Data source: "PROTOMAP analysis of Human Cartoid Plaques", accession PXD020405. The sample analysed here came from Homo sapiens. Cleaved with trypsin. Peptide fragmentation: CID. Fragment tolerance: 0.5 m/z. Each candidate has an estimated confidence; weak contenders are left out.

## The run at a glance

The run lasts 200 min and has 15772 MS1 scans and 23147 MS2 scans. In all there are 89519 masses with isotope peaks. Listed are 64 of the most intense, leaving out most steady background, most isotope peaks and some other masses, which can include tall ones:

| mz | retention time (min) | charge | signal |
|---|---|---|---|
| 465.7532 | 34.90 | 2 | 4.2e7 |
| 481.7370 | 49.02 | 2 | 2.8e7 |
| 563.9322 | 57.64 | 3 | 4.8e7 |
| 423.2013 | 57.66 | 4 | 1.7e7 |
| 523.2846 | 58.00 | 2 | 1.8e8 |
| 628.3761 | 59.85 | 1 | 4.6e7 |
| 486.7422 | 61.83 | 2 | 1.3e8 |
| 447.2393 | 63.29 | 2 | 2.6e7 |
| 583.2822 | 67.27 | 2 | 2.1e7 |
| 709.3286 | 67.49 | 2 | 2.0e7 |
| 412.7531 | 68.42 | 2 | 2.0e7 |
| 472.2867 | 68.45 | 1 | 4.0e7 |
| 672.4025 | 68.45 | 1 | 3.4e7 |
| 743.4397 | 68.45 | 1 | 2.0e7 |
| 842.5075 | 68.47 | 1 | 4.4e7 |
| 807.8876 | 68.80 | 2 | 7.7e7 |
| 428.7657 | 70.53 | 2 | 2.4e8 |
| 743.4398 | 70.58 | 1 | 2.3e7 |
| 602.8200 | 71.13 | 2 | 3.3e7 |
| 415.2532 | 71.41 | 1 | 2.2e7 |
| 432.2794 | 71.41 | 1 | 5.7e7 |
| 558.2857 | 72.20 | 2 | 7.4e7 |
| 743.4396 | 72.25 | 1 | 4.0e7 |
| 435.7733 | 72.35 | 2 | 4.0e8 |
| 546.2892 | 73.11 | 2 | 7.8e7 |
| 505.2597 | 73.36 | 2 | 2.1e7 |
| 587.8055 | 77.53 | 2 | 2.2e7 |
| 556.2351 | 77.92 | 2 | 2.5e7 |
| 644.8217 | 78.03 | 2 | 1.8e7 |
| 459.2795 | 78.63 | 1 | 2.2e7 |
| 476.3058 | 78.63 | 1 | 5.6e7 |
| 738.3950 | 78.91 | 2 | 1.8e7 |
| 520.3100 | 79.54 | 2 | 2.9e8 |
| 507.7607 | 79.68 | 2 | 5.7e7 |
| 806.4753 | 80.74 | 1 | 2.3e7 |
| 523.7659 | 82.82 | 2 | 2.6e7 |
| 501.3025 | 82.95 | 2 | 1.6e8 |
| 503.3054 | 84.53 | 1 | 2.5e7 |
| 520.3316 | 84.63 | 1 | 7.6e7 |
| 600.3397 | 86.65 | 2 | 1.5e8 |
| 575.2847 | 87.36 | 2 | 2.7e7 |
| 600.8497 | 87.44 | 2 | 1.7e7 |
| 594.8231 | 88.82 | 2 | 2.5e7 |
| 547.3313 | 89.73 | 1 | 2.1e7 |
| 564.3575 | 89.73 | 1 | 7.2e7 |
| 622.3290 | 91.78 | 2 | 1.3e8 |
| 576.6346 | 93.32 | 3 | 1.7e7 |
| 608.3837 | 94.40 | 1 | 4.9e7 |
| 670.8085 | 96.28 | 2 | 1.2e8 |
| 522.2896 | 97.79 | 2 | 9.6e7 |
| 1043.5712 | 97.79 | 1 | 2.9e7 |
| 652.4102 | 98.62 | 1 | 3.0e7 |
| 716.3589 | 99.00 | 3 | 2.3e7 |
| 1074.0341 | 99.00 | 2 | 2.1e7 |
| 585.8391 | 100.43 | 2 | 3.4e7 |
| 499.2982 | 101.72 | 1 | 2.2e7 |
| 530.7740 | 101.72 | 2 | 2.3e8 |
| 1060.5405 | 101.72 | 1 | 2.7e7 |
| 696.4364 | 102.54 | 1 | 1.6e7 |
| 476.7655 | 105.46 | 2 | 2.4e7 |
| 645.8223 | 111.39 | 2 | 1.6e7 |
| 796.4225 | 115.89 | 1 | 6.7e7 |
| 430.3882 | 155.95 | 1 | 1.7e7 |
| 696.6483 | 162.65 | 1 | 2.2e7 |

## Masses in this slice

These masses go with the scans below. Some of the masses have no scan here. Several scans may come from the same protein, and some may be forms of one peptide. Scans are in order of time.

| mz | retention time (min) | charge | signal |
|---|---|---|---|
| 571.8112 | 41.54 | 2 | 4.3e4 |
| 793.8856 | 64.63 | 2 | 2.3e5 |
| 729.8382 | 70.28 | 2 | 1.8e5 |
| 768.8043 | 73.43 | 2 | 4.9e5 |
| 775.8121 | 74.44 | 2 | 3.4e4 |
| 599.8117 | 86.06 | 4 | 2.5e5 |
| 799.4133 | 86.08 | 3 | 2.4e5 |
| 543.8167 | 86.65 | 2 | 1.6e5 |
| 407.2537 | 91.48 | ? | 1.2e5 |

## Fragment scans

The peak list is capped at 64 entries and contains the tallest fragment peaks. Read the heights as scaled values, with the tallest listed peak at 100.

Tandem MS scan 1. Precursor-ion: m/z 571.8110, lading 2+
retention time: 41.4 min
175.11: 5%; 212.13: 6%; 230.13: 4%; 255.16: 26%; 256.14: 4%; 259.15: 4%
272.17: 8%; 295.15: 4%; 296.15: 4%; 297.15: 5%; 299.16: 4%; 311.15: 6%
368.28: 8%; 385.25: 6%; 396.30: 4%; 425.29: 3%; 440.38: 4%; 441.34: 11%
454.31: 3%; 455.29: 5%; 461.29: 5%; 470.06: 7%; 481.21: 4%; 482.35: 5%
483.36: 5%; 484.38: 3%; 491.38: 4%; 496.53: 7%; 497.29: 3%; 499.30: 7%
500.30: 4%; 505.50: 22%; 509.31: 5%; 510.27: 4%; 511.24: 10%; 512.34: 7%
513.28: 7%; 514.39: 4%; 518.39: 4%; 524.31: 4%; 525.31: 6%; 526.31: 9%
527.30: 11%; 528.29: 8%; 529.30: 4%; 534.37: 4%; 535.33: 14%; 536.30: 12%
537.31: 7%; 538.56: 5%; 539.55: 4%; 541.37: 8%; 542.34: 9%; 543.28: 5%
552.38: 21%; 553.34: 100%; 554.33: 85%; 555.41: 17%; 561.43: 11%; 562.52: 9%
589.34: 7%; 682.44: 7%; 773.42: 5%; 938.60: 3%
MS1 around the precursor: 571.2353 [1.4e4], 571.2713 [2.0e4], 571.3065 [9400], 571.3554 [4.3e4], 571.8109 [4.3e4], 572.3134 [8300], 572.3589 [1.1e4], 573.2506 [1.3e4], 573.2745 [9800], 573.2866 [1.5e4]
Interpreted peaks: 441.34 (b4); 461.29 (y4); 505.50 (b9 2+); 526.31 (a5); 589.34 (y5); 682.44 (b6); 773.42 (y7); 938.60 (b8)
Suggested sequence: KIQALQQQAD, very high, 99%
Protein: Tropomyosin alpha-4 chain (TPM4, P67936)

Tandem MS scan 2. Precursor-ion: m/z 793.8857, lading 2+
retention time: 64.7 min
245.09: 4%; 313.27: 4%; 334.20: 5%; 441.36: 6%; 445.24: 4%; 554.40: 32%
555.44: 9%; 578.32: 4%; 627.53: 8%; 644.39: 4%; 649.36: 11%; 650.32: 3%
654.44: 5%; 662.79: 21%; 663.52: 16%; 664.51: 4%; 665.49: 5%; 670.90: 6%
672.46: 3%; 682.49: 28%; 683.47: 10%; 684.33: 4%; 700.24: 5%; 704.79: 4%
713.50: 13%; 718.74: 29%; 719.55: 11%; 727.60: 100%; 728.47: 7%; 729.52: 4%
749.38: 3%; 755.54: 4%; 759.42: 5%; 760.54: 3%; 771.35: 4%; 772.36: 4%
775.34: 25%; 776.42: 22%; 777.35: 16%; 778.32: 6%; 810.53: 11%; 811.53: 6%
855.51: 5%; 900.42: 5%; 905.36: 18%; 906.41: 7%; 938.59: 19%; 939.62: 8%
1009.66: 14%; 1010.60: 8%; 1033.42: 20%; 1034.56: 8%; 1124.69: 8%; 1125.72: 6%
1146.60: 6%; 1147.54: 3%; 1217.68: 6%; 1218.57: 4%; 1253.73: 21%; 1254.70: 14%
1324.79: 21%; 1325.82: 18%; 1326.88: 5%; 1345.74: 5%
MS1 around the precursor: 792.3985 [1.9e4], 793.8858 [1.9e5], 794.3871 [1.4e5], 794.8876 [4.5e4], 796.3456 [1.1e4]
Compared with scan 1, the neutral mass is about 444.15 Da heavier. Shared peaks include that scan's b4, b6 and b8. Moved by the same mass, divided by the ion's charge: that scan's b9 2+ to 727.60 (b13 2+ here), y4 to 905.36 (y8 here), y5 to 1033.42 (y9 here), y7 to 1217.68 (y11 here).
Interpreted peaks: 245.09 (y2-H2O); 334.20 (y3); 441.36 (b4); 445.24 (y4-H2O); 554.40 (b5); 555.44 (b5 M+1); 578.32 (y5); 627.53 (b11 2+); 649.36 (y6); 650.32 (y6 M+1); 654.44 (a6); 665.49 (b6-NH3); 682.49 (b6); 683.47 (b6 M+1); 727.60 (b13 2+); 759.42 (y7-H2O); 777.35 (y7); 778.32 (y7 M+1); 810.53 (b7); 811.53 (b7 M+1); 905.36 (y8); 906.41 (y8 M+1); 938.59 (b8); 939.62 (b8 M+1); 1009.66 (b9); 1010.60 (b9 M+1); 1033.42 (y9); 1034.56 (y9 M+1); 1124.69 (b10); 1125.72 (b10 M+1); 1146.60 (y10); 1147.54 (y10 M+1); 1217.68 (y11); 1218.57 (y11 M+1); 1253.73 (b11); 1254.70 (b11 M+1); 1324.79 (b12); 1325.82 (b12 M+1); 1345.74 (y12)
Suggested sequence: KIQALQQQADEAED, very high, 99%
Protein: Tropomyosin alpha-4 chain (TPM4, P67936)

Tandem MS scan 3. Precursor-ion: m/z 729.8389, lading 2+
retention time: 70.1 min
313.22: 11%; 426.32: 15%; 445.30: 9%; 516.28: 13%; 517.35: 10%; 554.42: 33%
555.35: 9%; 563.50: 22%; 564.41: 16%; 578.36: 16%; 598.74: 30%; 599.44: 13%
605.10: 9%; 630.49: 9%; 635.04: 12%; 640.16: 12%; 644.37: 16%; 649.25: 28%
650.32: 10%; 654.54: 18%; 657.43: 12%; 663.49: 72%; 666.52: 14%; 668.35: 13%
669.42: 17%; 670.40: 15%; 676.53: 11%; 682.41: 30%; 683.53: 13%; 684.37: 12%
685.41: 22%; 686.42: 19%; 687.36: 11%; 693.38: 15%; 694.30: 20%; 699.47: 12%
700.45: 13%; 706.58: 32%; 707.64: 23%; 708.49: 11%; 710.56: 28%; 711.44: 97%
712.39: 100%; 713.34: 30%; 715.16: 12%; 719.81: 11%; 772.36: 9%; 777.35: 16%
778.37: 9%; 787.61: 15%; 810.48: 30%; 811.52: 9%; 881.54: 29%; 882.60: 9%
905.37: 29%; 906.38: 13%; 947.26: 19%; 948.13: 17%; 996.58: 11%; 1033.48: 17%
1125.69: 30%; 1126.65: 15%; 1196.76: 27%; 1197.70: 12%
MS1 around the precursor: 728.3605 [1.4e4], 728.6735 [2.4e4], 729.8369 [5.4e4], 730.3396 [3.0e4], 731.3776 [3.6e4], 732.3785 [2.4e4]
Relative to scan 2, the neutral mass is about 128.09 Da lighter. Recurring here: scan 2's y5, y6, y7, y8 and y9. Shifted by that mass: that scan's b4 to 313.22 (b3 here), b5 to 426.32 (b4 here), b6 to 554.42 (b5 here), b7 to 682.41 (b6 here), b8 to 810.48 (b7 here).
Interpreted peaks: 313.22 (b3); 426.32 (b4); 554.42 (b5); 555.35 (b5 M+1); 578.36 (y5); 649.25 (y6); 650.32 (y6 M+1); 682.41 (b6); 683.53 (b6 M+1); 777.35 (y7); 778.37 (y7 M+1); 810.48 (b7); 811.52 (b7 M+1); 881.54 (b8); 882.60 (b8 M+1); 905.37 (y8); 906.38 (y8 M+1); 996.58 (b9); 1033.48 (y9); 1125.69 (b10); 1126.65 (b10 M+1); 1196.76 (b11); 1197.70 (b11 M+1)
Suggested sequence: IQALQQQADEAED, very high, 99%
Protein: Tropomyosin alpha-4 chain (TPM4, P67936)

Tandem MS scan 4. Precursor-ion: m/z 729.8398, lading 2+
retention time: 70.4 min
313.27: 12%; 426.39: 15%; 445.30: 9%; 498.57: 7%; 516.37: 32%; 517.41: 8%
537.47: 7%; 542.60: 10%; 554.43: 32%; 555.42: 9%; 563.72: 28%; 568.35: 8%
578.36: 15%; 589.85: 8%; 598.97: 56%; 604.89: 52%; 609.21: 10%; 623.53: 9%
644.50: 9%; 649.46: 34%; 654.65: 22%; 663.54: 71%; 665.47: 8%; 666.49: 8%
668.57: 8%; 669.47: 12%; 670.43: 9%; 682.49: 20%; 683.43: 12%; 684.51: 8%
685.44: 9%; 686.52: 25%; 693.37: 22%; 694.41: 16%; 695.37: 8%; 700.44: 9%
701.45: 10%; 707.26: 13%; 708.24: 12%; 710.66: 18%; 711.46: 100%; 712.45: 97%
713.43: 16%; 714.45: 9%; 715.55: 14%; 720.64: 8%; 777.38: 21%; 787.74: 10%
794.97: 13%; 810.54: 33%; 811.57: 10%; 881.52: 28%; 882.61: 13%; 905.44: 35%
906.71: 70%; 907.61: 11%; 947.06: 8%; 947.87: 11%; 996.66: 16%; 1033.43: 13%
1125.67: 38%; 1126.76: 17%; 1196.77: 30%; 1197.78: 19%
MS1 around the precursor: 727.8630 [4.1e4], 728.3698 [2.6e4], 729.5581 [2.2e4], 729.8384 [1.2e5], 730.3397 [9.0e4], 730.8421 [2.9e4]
The same precursor as scan 3 and at about the same time. Recurring here: scan 3's b9, b10, b11, y5, y6, y7, y8 and y9.
Interpreted peaks: 313.27 (b3); 426.39 (b4); 445.30 (y4-H2O); 537.47 (b5-NH3); 554.43 (b5); 555.42 (b5 M+1); 578.36 (y5); 649.46 (y6); 665.47 (b6-NH3); 682.49 (b6); 777.38 (y7); 810.54 (b7); 811.57 (b7 M+1); 881.52 (b8); 882.61 (b8 M+1); 905.44 (y8); 996.66 (b9); 1033.43 (y9); 1125.67 (b10); 1126.76 (b10 M+1); 1196.77 (b11); 1197.78 (b11 M+1)
Suggested sequence: IQALQQQADEAED, very high, 99%
Protein: Tropomyosin alpha-4 chain (TPM4, P67936)

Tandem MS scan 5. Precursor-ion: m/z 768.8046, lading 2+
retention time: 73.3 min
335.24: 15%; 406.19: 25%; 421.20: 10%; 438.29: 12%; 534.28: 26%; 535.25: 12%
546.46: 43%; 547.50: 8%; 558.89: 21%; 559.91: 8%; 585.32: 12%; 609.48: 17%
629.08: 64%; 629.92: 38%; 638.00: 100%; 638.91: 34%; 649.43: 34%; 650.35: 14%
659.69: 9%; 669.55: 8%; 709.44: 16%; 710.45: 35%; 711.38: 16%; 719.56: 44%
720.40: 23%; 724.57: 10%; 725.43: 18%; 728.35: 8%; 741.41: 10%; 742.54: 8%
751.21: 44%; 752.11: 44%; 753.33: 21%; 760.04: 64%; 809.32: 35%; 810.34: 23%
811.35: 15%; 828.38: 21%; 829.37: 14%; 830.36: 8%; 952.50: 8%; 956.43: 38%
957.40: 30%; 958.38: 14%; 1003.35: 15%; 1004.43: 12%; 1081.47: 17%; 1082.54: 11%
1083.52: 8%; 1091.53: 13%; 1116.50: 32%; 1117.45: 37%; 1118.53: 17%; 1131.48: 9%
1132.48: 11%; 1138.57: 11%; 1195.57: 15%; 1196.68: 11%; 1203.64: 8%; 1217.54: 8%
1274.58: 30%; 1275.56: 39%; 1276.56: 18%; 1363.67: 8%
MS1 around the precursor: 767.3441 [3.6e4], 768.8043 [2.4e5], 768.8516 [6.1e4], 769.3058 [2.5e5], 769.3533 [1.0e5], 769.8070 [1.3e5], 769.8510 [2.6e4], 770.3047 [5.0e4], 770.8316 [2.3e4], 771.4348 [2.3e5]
Interpreted peaks: 335.24 (y2); 406.19 (y3); 421.20 (b4); 534.28 (y4); 535.25 (y4 M+1); 558.89 (y8 2+); 609.48 (y9 2+); 638.00 (y10 2+); 649.43 (y5); 650.35 (y5 M+1); 719.56 (y11 2+); 728.35 (b6); 760.04 (precursor-H2O 2+); 809.32 (y6); 810.34 (y6 M+1); 956.43 (y7); 1003.35 (b8); 1116.50 (y8); 1131.48 (b9); 1217.54 (y9); 1274.58 (y10)
Suggested sequence: VYGTC[Carbamidomethyl]FC[Carbamidomethyl]DQAC[Carbamidomethyl]R, very high, 99%
Protein: Somatomedin-B and thrombospondin type-1 domain-containing protein (SBSPON, Q8IVN8)

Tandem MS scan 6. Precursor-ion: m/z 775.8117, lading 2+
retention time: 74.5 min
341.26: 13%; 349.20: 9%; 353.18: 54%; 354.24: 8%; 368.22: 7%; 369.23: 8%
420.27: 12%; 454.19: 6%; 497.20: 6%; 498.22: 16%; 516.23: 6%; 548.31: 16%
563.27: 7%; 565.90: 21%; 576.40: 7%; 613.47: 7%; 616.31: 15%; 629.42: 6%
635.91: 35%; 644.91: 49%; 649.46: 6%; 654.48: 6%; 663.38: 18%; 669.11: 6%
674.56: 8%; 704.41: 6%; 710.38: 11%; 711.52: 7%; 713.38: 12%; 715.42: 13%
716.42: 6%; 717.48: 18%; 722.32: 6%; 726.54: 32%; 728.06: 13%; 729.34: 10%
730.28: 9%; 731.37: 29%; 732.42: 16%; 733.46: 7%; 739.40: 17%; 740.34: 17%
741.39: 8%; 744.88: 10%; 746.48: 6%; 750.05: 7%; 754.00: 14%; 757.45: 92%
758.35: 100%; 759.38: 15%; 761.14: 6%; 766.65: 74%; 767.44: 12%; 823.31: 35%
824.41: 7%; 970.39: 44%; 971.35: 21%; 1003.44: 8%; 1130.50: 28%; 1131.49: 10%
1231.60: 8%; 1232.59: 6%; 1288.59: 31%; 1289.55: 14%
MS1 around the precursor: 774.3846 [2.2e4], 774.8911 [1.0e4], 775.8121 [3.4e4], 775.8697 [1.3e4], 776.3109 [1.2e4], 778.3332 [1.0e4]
Against scan 5, this peptide measures about 14.01 Da heavier. Shared peaks include that scan's b8 and b9. Moved by the same mass: scan 5's y2 to 349.20, y3 to 420.27, y4 to 548.31, y5 to 663.38, y6 to 823.31.
Interpreted peaks: 349.20 (y2); 420.27 (y3); 548.31 (y4); 563.27 (b5-H2O); 565.90 (y8 2+); 616.31 (y9 2+); 635.91 (y10-H2O 2+); 644.91 (y10 2+); 663.38 (y5); 710.38 (b6-H2O); 717.48 (y11-H2O 2+); 726.54 (y11 2+); 766.65 (precursor-H2O 2+); 823.31 (y6); 824.41 (y6 M+1); 970.39 (y7); 971.35 (y7 M+1); 1003.44 (b8); 1130.50 (y8); 1131.49 (b9); 1231.60 (y9); 1232.59 (y9 M+1); 1288.59 (y10); 1289.55 (y10 M+1)
Suggested sequence: VYGTC[Carbamidomethyl]FC[Carbamidomethyl]DQAC[Propionamide]R, moderate, 75%; or another sequence or form, very low, 25%
Protein: Somatomedin-B and thrombospondin type-1 domain-containing protein (SBSPON, Q8IVN8), if the peptide is right

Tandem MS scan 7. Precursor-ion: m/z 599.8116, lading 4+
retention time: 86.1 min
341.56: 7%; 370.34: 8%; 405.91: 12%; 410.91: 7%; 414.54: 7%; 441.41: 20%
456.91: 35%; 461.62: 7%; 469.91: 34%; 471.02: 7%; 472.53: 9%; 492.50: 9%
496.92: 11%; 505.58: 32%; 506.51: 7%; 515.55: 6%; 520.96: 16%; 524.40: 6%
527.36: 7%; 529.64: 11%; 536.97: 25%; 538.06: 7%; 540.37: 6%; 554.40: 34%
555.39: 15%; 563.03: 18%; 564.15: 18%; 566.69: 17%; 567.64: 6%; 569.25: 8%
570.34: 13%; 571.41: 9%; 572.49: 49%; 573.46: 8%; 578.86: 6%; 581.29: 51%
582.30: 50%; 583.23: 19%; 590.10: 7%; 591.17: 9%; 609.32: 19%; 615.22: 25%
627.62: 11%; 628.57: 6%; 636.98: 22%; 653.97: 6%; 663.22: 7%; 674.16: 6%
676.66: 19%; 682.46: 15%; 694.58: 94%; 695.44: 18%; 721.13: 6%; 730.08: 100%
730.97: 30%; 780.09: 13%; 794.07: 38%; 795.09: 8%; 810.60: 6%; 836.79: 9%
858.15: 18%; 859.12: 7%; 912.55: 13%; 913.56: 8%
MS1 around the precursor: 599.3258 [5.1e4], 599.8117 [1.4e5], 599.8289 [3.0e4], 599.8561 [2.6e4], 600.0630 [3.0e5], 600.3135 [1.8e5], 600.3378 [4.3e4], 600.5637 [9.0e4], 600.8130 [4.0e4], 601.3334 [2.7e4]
Relative to scan 2, the neutral mass is about 809.46 Da heavier. The peaks in common include scan 2's b4, b5, b6 and b11 2+.
Interpreted peaks: 370.34 (b3); 405.91 (b7 2+); 441.41 (b4); 469.91 (b8 2+); 472.53 (y8 2+); 505.58 (b9 2+); 536.97 (y9 2+); 554.40 (b5); 555.39 (b5 M+1); 563.03 (b10 2+); 572.49 (y10 2+ or y15 3+); 615.22 (y16 3+); 627.62 (b11 2+); 636.98 (y11 2+); 676.66 (y18 3+); 682.46 (b6); 694.58 (y12 2+); 730.08 (y13 2+); 794.07 (y14 2+); 858.15 (y15 2+)
Suggested sequence: KIQALQQQADEAEDRAQGLQR, very high, 99%
Protein: Tropomyosin alpha-4 chain (TPM4, P67936)

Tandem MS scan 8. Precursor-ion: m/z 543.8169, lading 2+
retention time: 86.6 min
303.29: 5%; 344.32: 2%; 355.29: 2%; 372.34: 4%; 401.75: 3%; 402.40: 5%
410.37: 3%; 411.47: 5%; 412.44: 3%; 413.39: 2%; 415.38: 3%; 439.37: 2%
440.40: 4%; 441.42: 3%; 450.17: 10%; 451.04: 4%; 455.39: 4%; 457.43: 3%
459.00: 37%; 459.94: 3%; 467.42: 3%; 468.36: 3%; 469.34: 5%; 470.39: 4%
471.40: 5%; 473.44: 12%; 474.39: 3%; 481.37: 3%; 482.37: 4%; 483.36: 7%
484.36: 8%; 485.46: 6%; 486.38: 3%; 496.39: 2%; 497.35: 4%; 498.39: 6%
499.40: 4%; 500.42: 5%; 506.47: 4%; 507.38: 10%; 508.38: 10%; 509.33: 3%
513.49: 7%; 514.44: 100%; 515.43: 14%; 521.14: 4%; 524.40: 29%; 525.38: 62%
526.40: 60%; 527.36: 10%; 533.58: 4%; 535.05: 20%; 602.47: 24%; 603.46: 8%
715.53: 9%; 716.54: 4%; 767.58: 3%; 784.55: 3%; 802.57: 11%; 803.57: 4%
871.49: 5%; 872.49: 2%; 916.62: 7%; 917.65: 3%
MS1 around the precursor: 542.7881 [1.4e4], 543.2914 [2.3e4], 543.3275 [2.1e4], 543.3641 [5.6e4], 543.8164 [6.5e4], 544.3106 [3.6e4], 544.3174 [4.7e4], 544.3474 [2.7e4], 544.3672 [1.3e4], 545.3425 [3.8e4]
Interpreted peaks: 303.29 (y2); 344.32 (a4); 355.29 (b4-NH3); 372.34 (b4); 402.40 (y3); 455.39 (y4-H2O); 459.00 (y8 2+); 467.42 (b5-H2O); 473.44 (y4); 474.39 (y4 M+1); 535.05 (precursor-H2O 2+); 602.47 (y5); 603.46 (y5 M+1); 715.53 (y6); 716.54 (y6 M+1); 767.58 (b8-NH3); 802.57 (y7); 803.57 (y7 M+1); 916.62 (y8); 917.65 (y8 M+1)
Suggested sequence: GLNSLEAVKR, very high, 99%
Protein: Tropomyosin alpha-4 chain (TPM4, P67936)

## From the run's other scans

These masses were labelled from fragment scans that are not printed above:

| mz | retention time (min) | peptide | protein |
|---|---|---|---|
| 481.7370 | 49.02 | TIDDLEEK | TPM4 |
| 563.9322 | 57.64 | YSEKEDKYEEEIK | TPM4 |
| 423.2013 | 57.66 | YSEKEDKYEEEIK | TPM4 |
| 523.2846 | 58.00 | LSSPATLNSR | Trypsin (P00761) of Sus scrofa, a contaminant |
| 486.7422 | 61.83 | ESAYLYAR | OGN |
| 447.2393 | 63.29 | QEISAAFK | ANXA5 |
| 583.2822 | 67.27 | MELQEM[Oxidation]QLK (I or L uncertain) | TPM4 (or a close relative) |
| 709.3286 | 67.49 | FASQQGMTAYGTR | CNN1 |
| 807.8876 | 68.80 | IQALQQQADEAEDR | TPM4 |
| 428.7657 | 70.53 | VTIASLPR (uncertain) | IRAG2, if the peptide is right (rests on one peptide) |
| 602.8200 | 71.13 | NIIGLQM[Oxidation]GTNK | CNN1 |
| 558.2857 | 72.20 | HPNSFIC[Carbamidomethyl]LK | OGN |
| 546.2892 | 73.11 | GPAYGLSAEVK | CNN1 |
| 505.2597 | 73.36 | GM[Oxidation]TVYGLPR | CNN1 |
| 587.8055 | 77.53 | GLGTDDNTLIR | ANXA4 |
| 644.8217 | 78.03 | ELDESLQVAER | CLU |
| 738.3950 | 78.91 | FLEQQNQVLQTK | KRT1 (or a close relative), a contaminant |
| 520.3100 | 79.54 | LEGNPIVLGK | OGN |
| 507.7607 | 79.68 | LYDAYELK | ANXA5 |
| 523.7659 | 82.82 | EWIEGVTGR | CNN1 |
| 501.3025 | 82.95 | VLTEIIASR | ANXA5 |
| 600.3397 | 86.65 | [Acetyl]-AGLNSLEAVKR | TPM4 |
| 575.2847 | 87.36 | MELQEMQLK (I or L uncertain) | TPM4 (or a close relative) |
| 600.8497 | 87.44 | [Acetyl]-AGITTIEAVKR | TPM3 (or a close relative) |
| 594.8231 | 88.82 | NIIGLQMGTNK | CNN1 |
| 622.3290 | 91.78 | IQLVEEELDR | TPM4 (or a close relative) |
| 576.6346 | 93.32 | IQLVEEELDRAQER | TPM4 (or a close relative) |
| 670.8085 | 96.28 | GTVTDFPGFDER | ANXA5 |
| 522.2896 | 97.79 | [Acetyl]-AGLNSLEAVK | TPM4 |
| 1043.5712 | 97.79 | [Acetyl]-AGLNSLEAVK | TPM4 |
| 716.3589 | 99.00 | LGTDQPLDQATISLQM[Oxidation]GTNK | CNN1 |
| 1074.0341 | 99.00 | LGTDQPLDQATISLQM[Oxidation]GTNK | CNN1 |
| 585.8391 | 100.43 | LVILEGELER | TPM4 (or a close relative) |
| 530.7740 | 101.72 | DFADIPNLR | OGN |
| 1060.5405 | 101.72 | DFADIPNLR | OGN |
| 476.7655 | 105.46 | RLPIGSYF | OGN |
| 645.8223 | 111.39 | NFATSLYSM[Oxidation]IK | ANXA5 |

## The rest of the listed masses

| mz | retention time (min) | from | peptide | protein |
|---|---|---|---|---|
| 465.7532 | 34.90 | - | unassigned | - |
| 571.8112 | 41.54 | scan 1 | KIQALQQQAD | TPM4 |
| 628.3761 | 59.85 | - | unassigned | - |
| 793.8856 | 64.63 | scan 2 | KIQALQQQADEAED | TPM4 |
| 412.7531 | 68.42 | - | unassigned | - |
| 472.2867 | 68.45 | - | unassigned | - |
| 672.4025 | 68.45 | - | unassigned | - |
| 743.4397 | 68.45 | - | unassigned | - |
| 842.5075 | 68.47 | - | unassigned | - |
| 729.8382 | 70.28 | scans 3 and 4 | IQALQQQADEAED | TPM4 |
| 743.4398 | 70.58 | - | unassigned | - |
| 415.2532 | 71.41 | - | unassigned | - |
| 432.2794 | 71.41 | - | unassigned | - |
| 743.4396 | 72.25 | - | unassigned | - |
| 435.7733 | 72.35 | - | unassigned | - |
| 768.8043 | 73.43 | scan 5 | VYGTC[Carbamidomethyl]FC[Carbamidomethyl]DQAC[Carbamidomethyl]R | SBSPON |
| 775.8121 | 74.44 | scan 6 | VYGTC[Carbamidomethyl]FC[Carbamidomethyl]DQAC[Propionamide]R (uncertain) | SBSPON, if the peptide is right |
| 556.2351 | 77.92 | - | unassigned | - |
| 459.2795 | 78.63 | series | likely an ethoxylated polymer, in a series 44.026 Da apart in neutral mass | - |
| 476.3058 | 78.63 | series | likely an ethoxylated polymer, in a series 44.026 Da apart in neutral mass | - |
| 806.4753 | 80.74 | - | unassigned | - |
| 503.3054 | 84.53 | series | likely an ethoxylated polymer, in a series 44.026 Da apart in neutral mass | - |
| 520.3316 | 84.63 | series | likely an ethoxylated polymer, in a series 44.026 Da apart in neutral mass | - |
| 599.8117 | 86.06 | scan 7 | KIQALQQQADEAEDRAQGLQR | TPM4 |
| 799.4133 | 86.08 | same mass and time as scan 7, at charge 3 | KIQALQQQADEAEDRAQGLQR | TPM4 |
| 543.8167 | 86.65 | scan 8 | GLNSLEAVKR | TPM4 |
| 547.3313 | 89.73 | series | likely an ethoxylated polymer, in a series 44.026 Da apart in neutral mass | - |
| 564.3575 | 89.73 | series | likely an ethoxylated polymer, in a series 44.026 Da apart in neutral mass | - |
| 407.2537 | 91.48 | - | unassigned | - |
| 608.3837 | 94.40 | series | likely an ethoxylated polymer, in a series 44.026 Da apart in neutral mass | - |
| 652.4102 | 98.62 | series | likely an ethoxylated polymer, in a series 44.026 Da apart in neutral mass | - |
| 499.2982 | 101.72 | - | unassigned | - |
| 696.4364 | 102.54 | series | likely an ethoxylated polymer, in a series 44.026 Da apart in neutral mass | - |
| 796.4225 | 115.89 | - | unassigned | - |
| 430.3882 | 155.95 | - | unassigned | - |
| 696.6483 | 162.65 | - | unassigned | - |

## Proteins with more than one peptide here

- Scans 1, 2, 3, 4, 7 and 8: 5 peptides of Tropomyosin alpha-4 chain (TPM4, P67936). These scans cover residues 3-33 of its 248 residues.